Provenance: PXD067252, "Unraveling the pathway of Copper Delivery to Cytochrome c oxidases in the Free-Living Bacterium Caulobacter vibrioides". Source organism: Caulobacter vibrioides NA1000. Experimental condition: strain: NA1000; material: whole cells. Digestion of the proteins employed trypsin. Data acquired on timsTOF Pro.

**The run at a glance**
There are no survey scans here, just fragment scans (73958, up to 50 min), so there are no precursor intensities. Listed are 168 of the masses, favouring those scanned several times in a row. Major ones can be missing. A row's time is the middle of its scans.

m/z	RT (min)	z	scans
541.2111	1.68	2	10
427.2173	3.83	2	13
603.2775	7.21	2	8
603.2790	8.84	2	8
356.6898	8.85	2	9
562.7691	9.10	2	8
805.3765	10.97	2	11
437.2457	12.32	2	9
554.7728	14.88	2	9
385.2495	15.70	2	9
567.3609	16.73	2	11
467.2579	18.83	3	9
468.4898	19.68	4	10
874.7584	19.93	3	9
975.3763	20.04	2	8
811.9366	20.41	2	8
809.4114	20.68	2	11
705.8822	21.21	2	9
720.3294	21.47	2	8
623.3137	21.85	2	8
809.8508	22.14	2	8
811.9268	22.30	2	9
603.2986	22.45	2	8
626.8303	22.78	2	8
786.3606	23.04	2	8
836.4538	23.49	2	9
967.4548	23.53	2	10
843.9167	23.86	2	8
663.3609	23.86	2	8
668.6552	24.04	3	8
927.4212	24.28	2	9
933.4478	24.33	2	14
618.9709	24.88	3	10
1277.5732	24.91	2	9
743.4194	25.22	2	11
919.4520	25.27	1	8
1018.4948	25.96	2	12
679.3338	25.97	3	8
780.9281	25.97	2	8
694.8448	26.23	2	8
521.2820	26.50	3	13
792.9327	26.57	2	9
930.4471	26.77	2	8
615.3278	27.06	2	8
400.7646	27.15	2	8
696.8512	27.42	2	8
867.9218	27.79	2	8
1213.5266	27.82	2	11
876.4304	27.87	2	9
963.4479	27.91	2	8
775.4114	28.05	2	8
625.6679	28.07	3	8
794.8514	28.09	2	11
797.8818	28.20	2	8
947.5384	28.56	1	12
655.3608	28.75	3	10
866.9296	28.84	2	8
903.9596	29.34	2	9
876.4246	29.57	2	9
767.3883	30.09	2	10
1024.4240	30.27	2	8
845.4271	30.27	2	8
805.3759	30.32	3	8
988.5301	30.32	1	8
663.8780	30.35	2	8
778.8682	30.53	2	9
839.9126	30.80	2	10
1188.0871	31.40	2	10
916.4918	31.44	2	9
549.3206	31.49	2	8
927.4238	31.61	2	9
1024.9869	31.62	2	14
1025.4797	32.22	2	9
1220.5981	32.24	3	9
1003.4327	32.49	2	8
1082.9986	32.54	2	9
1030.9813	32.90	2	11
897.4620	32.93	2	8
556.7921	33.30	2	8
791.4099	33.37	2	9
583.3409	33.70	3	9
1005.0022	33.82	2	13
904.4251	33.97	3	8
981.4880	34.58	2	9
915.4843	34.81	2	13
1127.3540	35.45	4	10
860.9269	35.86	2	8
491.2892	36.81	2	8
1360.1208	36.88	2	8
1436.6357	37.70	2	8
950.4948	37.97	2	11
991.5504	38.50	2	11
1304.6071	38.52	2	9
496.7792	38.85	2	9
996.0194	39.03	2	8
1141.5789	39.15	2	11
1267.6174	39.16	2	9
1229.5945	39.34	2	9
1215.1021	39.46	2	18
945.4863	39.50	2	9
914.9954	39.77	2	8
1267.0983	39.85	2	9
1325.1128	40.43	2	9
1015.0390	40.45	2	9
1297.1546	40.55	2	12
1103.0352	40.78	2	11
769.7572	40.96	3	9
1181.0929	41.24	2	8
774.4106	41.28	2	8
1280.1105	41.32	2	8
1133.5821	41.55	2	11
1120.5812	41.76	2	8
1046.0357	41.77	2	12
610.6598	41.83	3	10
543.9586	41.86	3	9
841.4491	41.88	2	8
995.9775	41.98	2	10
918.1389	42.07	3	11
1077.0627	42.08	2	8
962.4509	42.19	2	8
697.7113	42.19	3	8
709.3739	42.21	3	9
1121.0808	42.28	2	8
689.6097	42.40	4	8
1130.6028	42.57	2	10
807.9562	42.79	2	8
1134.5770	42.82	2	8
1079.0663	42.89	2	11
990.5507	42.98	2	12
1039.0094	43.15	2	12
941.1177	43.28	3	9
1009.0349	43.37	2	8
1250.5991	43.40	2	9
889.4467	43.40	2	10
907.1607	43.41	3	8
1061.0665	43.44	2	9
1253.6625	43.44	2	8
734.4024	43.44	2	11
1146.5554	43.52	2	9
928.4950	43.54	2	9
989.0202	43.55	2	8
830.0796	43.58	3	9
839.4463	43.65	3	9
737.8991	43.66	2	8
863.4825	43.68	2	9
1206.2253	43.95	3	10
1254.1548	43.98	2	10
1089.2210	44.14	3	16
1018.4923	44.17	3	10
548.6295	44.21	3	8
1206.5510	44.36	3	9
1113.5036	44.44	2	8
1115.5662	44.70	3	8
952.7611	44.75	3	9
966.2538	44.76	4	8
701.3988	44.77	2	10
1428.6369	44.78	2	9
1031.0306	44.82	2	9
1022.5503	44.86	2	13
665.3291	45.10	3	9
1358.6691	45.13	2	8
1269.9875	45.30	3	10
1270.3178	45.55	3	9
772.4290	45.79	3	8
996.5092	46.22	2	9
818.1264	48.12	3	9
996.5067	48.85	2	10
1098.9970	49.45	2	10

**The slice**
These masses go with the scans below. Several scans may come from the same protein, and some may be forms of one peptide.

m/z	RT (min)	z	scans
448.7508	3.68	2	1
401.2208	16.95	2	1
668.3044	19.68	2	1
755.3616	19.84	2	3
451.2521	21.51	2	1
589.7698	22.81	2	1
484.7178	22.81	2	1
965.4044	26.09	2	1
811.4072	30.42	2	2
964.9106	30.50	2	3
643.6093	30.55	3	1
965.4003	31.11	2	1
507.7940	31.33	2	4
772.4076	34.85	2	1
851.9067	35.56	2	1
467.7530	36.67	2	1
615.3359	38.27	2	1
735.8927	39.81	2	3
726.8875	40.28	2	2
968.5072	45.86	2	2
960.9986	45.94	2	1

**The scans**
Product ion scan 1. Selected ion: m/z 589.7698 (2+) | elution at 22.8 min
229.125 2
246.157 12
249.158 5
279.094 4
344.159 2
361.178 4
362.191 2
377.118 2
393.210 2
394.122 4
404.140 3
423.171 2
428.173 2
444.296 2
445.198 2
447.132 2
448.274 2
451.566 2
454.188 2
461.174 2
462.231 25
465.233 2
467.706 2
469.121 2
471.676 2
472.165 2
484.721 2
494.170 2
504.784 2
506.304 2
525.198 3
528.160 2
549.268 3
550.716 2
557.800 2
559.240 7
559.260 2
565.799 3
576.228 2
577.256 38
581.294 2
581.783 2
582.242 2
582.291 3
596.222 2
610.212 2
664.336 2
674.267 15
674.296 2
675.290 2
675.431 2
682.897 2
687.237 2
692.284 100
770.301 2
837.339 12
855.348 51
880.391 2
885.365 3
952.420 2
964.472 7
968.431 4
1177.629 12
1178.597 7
Labelled peaks:
246.157	y2
279.094	int. YD
344.159	y3-NH3
361.178	y3
394.122	int. YDD
428.173	y7(2+)
445.198	y4-NH3
447.132	int. DDTD
462.231	y4
484.721	y8(2+)
559.240	y5-H2O
577.256	y5
674.267	y6-H2O
692.284	y6
837.339	y7-H2O
855.348	y7
968.431	y8
Peptide: [-18.0106]-EVLYDDTDAR
ID confidence: favoured

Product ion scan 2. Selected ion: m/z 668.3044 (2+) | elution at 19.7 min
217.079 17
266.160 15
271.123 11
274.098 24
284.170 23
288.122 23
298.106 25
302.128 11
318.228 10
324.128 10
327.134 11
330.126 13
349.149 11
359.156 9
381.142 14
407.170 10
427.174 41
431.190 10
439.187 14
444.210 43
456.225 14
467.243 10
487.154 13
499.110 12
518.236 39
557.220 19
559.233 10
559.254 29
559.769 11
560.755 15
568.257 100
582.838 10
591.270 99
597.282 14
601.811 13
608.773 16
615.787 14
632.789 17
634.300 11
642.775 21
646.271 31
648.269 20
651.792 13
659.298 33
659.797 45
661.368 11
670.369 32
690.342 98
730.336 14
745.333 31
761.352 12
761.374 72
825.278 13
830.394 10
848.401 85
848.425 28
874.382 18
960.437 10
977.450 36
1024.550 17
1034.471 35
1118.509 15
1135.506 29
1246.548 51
Labelled peaks:
266.160	y2-H2O
284.170	y2
359.156	b4
427.174	y3-NH3
444.210	y3
557.220	b6-H2O
559.254	y10-H2O(2+)
568.257	y10(2+)
591.270	y4
632.789	y11(2+)
646.271	b7
659.298	parent-H2O(2+)
659.797	parent-NH3(2+)
690.342	y5
745.333	b8
761.374	y6
830.394	y7-H2O
848.401	y7
874.382	b9-H2O
960.437	y8-NH3
977.450	y8
1034.471	y9
1118.509	y10-NH3
1135.506	y10
1246.548	y11-H2O
Peptide: AETGESAVFC[+57.0215]HK
ID confidence: secure

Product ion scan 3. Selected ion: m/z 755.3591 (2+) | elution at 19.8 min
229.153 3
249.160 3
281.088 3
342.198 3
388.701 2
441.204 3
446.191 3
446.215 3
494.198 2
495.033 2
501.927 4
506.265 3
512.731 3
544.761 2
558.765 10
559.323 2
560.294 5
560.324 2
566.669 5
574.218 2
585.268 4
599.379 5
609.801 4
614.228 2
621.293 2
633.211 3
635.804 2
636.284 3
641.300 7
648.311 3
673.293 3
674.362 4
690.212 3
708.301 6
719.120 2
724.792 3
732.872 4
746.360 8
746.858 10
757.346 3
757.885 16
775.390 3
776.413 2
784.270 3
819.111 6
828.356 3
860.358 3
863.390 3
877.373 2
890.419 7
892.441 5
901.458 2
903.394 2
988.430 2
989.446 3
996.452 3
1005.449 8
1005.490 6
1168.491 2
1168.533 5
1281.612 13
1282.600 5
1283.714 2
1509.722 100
Labelled peaks:
342.198	b3
559.323	y6
641.300	y12(2+)
673.293	b13-H2O(2+)
674.362	y7
746.360	parent-H2O(2+)
746.858	parent-NH3(2+)
775.390	y8
890.419	y9
988.430	y10-NH3
1005.449	y10
1168.533	y11
1281.612	y12
Peptide: EVLYDDTDARGGAK
ID confidence: probable

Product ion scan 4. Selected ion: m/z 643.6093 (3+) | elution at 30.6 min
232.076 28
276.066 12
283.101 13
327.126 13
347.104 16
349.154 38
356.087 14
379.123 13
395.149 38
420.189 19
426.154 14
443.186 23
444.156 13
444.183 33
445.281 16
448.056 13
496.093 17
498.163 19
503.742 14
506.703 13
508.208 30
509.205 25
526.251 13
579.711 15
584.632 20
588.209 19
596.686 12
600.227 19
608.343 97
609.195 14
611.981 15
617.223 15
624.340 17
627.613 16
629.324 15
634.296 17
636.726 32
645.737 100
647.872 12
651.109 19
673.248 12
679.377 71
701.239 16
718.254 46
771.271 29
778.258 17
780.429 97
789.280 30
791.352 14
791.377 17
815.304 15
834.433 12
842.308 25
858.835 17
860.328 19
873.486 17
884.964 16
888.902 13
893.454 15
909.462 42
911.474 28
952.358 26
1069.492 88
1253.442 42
Labelled peaks:
283.101	b3-H2O
347.104	int. AC[+57.0215]D
349.154	int. AYN
420.189	int. AYNA
426.154	b5-NH3
443.186	b5
445.281	y4
526.251	y9-H2O(2+)
608.343	y5
679.377	y6
718.254	b7
771.271	b8-H2O
780.429	y7
789.280	b8
842.308	b9-H2O
860.328	b9
909.462	y8
1069.492	y9
Peptide: QGDAAC[+57.0215]DAAC[+57.0215]ETAYNALK
ID confidence: secure

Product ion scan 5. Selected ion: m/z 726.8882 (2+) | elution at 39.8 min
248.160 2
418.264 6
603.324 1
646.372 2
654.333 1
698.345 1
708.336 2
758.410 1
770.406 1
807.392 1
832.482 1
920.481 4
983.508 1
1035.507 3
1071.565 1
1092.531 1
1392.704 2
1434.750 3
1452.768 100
Labelled peaks:
248.160	y2
418.264	y4
646.372	y6
708.336	b7
807.392	b8
832.482	y8
920.481	b9
1035.507	b10
1092.531	b11
1452.768	parent
Peptide: HT[-18.0106]ASLESVLDGLTK
ID confidence: uncertain
Runners-up: HTAS[-18.0106]LESVLDGLTK [outside chance]; HTASLE[-18.0106]SVLDGLTK [outside chance]
The peaks do not settle the modification site.

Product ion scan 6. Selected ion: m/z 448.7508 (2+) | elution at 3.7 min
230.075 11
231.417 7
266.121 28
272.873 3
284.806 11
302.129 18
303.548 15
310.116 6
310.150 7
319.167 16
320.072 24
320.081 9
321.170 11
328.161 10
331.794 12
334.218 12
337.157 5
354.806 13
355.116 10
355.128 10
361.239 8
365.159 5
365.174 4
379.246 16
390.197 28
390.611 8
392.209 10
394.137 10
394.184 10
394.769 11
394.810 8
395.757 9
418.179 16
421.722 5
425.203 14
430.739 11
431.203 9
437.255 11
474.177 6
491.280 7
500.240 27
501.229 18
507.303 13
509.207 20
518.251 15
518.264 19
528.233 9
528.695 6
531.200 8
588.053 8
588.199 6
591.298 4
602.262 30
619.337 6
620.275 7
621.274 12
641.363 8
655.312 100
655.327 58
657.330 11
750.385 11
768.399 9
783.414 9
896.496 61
Labelled peaks:
302.129	y3-NH3
319.167	y3
328.161	y6(2+)
361.239	b3-H2O
379.246	b3
390.197	y4
392.209	y7(2+)
394.184	int. HQAG
500.240	y5-H2O
501.229	y5-NH3
507.303	b4
518.251	y5
655.312	y6
750.385	b7
783.414	y7
896.496	parent
Peptide: LKHQAGDK
ID confidence: secure

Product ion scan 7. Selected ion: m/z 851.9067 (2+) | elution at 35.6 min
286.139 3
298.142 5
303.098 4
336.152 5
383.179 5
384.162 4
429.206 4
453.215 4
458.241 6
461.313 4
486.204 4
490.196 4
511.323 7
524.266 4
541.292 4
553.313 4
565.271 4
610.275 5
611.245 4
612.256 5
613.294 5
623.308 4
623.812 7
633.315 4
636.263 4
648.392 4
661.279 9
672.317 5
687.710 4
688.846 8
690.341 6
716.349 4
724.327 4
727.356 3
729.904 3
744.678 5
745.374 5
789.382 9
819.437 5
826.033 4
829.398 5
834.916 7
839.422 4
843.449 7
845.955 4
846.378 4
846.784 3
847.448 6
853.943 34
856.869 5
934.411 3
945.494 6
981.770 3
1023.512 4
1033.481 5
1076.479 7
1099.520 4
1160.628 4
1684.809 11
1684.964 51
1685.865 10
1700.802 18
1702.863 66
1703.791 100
Labelled peaks:
661.279	y7
934.411	y9
1076.479	y11
1099.520	b11
Peptide: LVEDGLAAWSGGEGDAR
ID confidence: probable

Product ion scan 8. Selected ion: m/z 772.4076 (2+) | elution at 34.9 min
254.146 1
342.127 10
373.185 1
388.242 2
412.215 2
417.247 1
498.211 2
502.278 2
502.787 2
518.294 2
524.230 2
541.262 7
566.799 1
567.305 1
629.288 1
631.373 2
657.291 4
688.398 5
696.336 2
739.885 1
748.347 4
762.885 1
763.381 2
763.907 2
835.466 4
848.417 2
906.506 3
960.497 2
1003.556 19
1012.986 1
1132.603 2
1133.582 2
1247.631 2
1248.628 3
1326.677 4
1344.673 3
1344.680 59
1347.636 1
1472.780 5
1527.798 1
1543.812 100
Labelled peaks:
342.127	int. PDE
373.185	int. PAFG
412.215	b4
417.247	y3
502.278	y9(2+)
518.294	y4
524.230	b5-NH3
541.262	b5
566.799	y10(2+)
567.305	y10(2+) isotope
631.373	y5
657.291	int. PDEPAF
688.398	y6
763.907	parent-NH3(2+)
835.466	y7
906.506	y8
1003.556	y9
1132.603	y10
1247.631	y11
1248.628	y11 isotope
1326.677	y12-H2O
1344.680	y12
1472.780	y13
1543.812	parent
Peptide: AKPDEPAFGLTLER
ID confidence: secure

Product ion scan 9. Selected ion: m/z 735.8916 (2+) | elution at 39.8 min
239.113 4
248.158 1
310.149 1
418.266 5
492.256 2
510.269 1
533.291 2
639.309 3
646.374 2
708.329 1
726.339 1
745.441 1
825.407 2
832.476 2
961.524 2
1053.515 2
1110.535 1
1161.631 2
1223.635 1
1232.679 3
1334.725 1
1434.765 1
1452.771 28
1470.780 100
Labelled peaks:
239.113	b2
248.158	y2
310.149	b3
418.266	y4
492.256	b5-H2O
510.269	b5
533.291	y5
639.309	b6
646.374	y6
708.329	b7-H2O
726.339	b7
745.441	y7
825.407	b8
832.476	y8
961.524	y9
1053.515	b10
1110.535	b11
1161.631	y11
1223.635	b12
1232.679	y12
1470.780	parent
Peptide: HTASLESVLDGLTK
ID confidence: secure

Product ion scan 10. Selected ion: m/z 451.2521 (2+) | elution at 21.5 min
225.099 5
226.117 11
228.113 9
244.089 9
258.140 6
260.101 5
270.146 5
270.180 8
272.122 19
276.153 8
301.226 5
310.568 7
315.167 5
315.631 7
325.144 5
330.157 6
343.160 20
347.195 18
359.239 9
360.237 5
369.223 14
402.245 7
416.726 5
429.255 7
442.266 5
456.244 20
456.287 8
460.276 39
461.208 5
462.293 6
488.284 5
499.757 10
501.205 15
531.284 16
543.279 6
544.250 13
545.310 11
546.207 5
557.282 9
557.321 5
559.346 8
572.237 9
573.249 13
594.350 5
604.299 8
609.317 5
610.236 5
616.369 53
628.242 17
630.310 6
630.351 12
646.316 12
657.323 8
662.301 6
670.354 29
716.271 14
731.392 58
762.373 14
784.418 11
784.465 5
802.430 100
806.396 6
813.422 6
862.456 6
Labelled peaks:
258.140	a3
270.180	int. GVL
272.122	int. DGV
276.153	y2
315.167	a4
343.160	b4
347.195	y3
442.266	y4-H2O
460.276	y4
559.346	y5
616.369	y6
731.392	y7
784.418	y8-H2O
802.430	y8
Peptide: VADGVLAEK
ID confidence: secure

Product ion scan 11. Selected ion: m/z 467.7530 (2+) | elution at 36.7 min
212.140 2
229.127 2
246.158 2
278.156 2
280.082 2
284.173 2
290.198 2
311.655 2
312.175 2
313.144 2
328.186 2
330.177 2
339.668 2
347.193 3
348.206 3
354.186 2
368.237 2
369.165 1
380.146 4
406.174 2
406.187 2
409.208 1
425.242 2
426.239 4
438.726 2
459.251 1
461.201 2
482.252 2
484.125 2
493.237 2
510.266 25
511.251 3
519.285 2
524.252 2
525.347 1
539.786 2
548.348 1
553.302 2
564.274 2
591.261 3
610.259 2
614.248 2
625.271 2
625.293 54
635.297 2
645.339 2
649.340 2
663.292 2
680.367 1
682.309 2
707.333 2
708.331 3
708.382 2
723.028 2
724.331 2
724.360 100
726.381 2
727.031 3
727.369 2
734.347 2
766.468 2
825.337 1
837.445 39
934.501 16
Labelled peaks:
229.127	y2-NH3
246.158	y2
328.186	int. LVD
330.177	y3-NH3
380.146	int. DYT
425.242	b4
493.237	y4-NH3
510.266	y4
625.293	y5
707.333	y6-NH3
724.360	y6
837.445	y7
934.501	parent
Peptide: PLVDYTAR
ID confidence: secure

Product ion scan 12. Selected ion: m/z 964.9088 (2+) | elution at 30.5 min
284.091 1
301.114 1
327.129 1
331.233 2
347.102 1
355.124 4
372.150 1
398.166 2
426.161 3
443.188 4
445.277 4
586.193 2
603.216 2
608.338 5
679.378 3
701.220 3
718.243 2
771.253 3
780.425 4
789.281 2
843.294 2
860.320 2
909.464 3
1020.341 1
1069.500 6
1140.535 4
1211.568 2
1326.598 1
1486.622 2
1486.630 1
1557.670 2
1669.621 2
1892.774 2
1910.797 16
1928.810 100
The same neutral mass as scan 4, in a different charge state and at about the same time. The peaks in common include that scan's b8, b9, y4, y5, y6, y7, y8 and y9.
Labelled peaks:
284.091	b3-NH3
301.114	b3
331.233	y3
347.102	int. AC[+57.0215]D
355.124	b4-NH3
372.150	b4
426.161	b5-NH3
443.188	b5
445.277	y4
586.193	b6-NH3
603.216	b6
608.338	y5
679.378	y6
701.220	b7-NH3
718.243	b7
780.425	y7
789.281	b8
843.294	b9-NH3
860.320	b9
909.464	y8
1020.341	b10
1069.500	y9
1140.535	y10
1211.568	y11
1326.598	y12
1486.630	y13
1557.670	y14
1669.621	b16
1928.810	parent
Peptide: QGDAAC[+57.0215]DAAC[+57.0215]ETAYNALK
ID confidence: secure

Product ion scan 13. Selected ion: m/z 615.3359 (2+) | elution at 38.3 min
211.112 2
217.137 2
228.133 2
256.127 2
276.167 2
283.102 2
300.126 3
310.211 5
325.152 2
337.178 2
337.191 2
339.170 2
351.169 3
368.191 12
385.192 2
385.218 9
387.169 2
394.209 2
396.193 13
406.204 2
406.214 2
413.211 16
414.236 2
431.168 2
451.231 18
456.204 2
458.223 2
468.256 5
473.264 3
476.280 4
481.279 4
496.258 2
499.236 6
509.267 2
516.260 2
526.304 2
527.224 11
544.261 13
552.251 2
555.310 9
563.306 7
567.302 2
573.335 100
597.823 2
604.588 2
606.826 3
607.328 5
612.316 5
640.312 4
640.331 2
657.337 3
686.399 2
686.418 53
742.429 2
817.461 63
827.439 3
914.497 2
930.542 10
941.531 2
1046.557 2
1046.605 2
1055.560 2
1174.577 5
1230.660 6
Labelled peaks:
228.133	int. NL
276.167	y2
283.102	b4-NH3
300.126	b4
385.218	a5
396.193	b5-NH3
413.211	b5
476.280	y4
516.260	a6
527.224	b6-NH3
544.261	b6
573.335	y5
606.826	parent-NH3(2+)
607.328	parent-NH3(2+) isotope
640.312	b7-NH3
657.337	b7
686.418	y6
817.461	y7
930.542	y8
1055.560	b11
Peptide: GGANLMLPSLTR
ID confidence: secure

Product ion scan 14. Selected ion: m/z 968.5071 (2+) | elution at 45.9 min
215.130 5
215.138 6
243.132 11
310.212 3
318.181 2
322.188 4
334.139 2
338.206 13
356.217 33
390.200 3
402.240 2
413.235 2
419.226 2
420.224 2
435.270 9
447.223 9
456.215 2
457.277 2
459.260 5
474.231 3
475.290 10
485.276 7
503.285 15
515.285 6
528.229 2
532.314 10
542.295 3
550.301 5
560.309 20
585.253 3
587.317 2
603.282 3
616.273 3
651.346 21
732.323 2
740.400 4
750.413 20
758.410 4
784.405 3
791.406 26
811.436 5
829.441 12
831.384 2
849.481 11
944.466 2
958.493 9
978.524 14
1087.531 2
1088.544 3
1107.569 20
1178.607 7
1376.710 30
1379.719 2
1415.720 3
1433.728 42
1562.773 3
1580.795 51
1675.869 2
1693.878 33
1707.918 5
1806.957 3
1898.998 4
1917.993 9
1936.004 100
Labelled peaks:
215.138	a2
243.132	b2
318.181	int. LFG
322.188	y2
338.206	b3-H2O
356.217	b3
435.270	y3
475.290	a4
485.276	b4-H2O
503.285	b4
528.229	int. PTAEE
532.314	a5
542.295	b5-H2O
550.301	y4
560.309	b5
651.346	y5
740.400	b7-H2O
750.413	y6
758.410	b7
811.436	b8-H2O
829.441	b8
849.481	y7
958.493	b9
978.524	y8
1087.531	b10
1107.569	y9
1178.607	y10
1376.710	y12
1415.720	y13-H2O
1433.728	y13
1562.773	y14-H2O
1580.795	y14
1675.869	y15-H2O
1693.878	y15
1806.957	y16
1936.004	parent
Peptide: ELLFGPTAEEVVTDIFR
ID confidence: secure

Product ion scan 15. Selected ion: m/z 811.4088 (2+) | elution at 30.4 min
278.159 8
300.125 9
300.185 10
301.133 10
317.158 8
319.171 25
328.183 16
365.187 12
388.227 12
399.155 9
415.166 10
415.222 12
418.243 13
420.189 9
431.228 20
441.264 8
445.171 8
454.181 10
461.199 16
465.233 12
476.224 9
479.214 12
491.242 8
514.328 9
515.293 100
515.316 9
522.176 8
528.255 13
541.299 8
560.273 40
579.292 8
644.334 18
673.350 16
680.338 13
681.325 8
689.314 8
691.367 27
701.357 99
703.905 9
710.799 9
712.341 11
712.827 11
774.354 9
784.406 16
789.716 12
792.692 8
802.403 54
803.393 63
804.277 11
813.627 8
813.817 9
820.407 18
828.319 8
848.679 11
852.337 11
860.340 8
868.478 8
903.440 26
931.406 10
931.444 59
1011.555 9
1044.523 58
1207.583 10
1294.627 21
Labelled peaks:
319.171	y3
328.183	b3
415.222	b4
418.243	y4
479.214	int. VESY
515.293	y5
560.273	b5-H2O
644.334	y6
673.350	b6-H2O
691.367	b6
701.357	y7
712.341	y13(2+)
784.406	y8-H2O
802.403	y8
820.407	b7
903.440	b8-H2O
931.444	y9
1044.523	y10
1207.583	y11
1294.627	y12
Peptide: VVESYLETGEPVGSR
ID confidence: uncertain
Runners-up: VVESYIETGEPVGSR [uncertain]
Mass alone cannot separate the I and L versions.

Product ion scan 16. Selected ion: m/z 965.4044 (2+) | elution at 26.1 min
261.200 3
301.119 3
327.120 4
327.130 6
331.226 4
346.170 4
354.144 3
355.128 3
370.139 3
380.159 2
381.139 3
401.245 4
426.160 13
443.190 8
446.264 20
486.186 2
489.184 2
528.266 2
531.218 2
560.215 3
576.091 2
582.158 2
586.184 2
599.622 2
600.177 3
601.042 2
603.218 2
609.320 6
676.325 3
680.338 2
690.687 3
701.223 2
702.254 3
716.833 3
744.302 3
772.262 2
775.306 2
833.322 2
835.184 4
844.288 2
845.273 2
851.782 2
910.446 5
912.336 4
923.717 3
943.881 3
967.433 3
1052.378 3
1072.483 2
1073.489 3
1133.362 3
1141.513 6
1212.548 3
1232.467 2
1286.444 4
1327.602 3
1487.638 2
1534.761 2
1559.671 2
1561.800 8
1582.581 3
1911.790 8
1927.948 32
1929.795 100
Against scan 4, this peptide measures about 0.99 Da heavier. Shared peaks include that scan's b5. Moved by the same mass: scan 4's y4 to 446.264, y5 to 609.320, y8 to 910.446.
Labelled peaks:
301.119	b3
354.144	b4-H2O
355.128	b4-NH3
426.160	b5-NH3
443.190	b5
446.264	y4
586.184	b6-NH3
603.218	b6
609.320	y5
701.223	b7-NH3
744.302	y13(2+)
772.262	b8-NH3
910.446	y8
1141.513	y10
1212.548	y11
1327.602	y12
1487.638	y13
1929.795	parent
Peptide: QGDAAC[+57.0215]DAAC[+57.0215]ETAYN[+0.9840]ALK
ID confidence: probable

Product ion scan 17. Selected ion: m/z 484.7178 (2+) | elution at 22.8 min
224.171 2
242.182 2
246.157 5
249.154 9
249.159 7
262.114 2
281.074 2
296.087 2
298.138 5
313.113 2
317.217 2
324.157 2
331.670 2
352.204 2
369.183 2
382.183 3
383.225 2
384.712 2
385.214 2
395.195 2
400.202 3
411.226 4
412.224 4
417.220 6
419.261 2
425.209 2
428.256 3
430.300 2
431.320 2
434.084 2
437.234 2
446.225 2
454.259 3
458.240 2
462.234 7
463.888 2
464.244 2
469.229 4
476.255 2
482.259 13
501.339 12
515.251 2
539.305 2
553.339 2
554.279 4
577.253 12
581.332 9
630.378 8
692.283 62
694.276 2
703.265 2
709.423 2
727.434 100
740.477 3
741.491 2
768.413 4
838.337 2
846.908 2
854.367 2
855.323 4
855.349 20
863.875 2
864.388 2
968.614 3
Labelled peaks:
246.157	y2
249.159	a2
462.234	y4
577.253	y5
692.283	y6
838.337	y7-NH3
855.349	y7
Peptide: LYDDTDAR
ID confidence: secure

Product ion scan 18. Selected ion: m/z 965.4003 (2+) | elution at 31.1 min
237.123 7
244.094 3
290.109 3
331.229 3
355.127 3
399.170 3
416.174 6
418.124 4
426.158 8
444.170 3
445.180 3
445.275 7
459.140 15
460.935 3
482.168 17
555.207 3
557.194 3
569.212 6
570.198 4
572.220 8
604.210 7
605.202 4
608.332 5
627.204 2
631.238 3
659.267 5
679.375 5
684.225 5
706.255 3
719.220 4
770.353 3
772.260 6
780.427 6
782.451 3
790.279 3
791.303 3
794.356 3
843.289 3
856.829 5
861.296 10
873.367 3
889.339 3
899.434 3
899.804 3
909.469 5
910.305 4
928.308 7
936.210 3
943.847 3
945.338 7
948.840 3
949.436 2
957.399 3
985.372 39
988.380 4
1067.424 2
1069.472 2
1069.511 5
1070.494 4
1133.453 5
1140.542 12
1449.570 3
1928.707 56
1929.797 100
Against scan 4, the neutral mass is about 0.98 Da heavier. Shared peaks include scan 4's y4, y5, y6, y7, y8 and y9. Moved by the same mass: scan 4's b5 to 444.170, b7 to 719.220, b9 to 861.296.
Labelled peaks:
331.229	y3
355.127	b4-H2O
416.174	a5
426.158	b5-H2O
444.170	b5
445.275	y4
604.210	b6
608.332	y5
679.375	y6
719.220	b7
772.260	b8-H2O
780.427	y7
790.279	b8
843.289	b9-H2O
861.296	b9
909.469	y8
1069.511	y9
1140.542	y10
1929.797	parent
Peptide: Q[+0.9840]GDAAC[+57.0215]DAAC[+57.0215]ETAYNALK
ID confidence: secure

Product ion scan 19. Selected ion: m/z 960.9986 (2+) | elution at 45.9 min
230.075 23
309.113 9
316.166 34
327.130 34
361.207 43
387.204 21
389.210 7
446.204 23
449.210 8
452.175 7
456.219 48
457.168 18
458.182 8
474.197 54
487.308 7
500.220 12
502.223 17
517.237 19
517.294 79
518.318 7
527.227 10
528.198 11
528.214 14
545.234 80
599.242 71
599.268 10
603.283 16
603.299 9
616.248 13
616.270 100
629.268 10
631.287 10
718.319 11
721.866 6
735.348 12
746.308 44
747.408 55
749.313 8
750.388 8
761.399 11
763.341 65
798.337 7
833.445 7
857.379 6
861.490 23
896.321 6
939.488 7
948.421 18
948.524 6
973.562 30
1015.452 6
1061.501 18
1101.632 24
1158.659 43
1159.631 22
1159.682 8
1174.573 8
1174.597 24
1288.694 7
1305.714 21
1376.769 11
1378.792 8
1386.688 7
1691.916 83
Labelled peaks:
230.075	b2
316.166	int. PFA
327.130	b3
361.207	y3
387.204	int. PFAA
446.204	a4
457.168	b4-NH3
474.197	b4
517.237	a5
517.294	y5
527.227	b5-H2O
528.214	b5-NH3
545.234	b5
599.242	b6-NH3
616.270	b6
735.348	a7
746.308	b7-NH3
747.408	y7
763.341	b7
948.421	b9
973.562	y9
1061.501	b10
1101.632	y10
1158.659	y11
1174.597	b11
1288.694	y12-NH3
1305.714	y12
1376.769	y13
1386.688	b13-H2O
1691.916	y16
Peptide: DNPFAAFGQLLMVGVVDK
ID confidence: secure

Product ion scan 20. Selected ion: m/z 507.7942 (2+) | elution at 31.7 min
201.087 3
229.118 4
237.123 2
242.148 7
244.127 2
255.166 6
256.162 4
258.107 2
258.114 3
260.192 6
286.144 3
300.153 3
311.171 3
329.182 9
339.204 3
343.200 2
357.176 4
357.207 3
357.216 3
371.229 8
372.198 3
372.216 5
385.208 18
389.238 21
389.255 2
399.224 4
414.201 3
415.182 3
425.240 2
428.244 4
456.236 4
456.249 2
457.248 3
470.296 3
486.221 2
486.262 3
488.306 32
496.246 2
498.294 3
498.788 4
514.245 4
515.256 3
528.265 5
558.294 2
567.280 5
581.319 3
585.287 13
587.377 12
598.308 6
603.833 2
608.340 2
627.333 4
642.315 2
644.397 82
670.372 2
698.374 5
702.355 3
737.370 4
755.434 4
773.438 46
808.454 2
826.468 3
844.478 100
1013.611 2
Labelled peaks:
201.087	int. AE
229.118	int. VE
242.148	b3
258.107	int. AEG
260.192	y2
357.176	int. AEGV
371.229	y3-H2O
372.216	y3-NH3
385.208	int. EGVV
389.238	y3
470.296	y4-H2O
488.306	y4
498.788	parent-H2O(2+)
587.377	y5
608.340	b7-H2O
644.397	y6
737.370	b8-H2O
755.434	y7-H2O
773.438	y7
826.468	y8-H2O
844.478	y8
Peptide: GIAEGVVEIK
ID confidence: secure

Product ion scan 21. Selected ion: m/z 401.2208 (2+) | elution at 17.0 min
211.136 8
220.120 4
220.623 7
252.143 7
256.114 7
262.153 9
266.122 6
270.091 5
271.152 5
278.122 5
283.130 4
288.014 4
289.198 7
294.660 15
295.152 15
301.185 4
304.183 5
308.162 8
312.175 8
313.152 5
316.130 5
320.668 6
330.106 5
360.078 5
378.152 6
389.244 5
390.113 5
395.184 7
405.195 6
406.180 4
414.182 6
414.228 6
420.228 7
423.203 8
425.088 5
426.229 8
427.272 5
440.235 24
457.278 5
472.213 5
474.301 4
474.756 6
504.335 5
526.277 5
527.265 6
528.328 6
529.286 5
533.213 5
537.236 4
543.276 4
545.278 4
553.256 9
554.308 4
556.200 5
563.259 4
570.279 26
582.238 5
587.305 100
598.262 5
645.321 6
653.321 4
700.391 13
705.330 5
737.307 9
Labelled peaks:
271.152	b3
294.660	y6(2+)
645.321	y7
Peptide: RGGEGGLR
ID confidence: uncertain

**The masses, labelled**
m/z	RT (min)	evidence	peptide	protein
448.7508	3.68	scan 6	LKHQAGDK	carbonic anhydrase (A0A0H3CE14)
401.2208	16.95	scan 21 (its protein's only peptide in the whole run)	RGGEGGLR (only a guess)	Conjugal transfer protein TraG (A0A290MR62), if the peptide is right (rests on one peptide)
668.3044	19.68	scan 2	AETGESAVFC[+57.0215]HK	proS
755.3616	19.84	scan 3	EVLYDDTDARGGAK	proS
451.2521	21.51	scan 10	VADGVLAEK	carbonic anhydrase (A0A0H3CE14)
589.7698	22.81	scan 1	[-18.0106]-EVLYDDTDAR (uncertain)	proS, if the peptide is right
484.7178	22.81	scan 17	LYDDTDAR	proS
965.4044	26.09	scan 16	QGDAAC[+57.0215]DAAC[+57.0215]ETAYN[+0.9840]ALK	proS
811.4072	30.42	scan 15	VVESYLETGEPVGSR (I or L uncertain)	hrcA
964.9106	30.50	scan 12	QGDAAC[+57.0215]DAAC[+57.0215]ETAYNALK	proS
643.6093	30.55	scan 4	QGDAAC[+57.0215]DAAC[+57.0215]ETAYNALK	proS
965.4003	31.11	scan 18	Q[+0.9840]GDAAC[+57.0215]DAAC[+57.0215]ETAYNALK	proS
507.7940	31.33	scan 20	GIAEGVVEIK	proS
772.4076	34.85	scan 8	AKPDEPAFGLTLER	DUF2939 domain-containing protein (A0A0H3C8W7)
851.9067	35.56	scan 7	LVEDGLAAWSGGEGDAR	hrcA
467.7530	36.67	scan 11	PLVDYTAR	hrcA
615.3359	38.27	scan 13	GGANLMLPSLTR	carbonic anhydrase (A0A0H3CE14)
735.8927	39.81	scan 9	HTASLESVLDGLTK	proS
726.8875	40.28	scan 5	HT[-18.0106]ASLESVLDGLTK (site uncertain)	proS
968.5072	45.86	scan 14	ELLFGPTAEEVVTDIFR	proS
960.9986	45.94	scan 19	DNPFAAFGQLLMVGVVDK	DUF2939 domain-containing protein (A0A0H3C8W7)

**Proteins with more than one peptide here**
- Scans 2, 3, 4, 5, 9, 12, 14, 16, 17, 18 and 20: 7 peptides of Proline--tRNA ligase (proS, B8GWT1). These scans cover residues 103-119, 214-225, 355-372, 377-390, 409-418 and 426-439 of its 443 residues. Scan 1 may belong here too.
- Scans 6, 10 and 13: 3 peptides of carbonic anhydrase (CCNA_03687, A0A0H3CE14). These scans cover residues 43-50, 99-110 and 243-251 of its 275 residues.
- Scans 7, 11 and 15: 3 peptides of Heat-inducible transcription repressor HrcA (hrcA, B8GXP3). These scans cover residues 29-43, 229-245 and 343-350 of its 358 residues.
- Scans 8 and 19: 2 peptides of DUF2939 domain-containing protein (CCNA_01828, A0A0H3C8W7). These scans cover residues 80-97 and 161-174 of its 191 residues.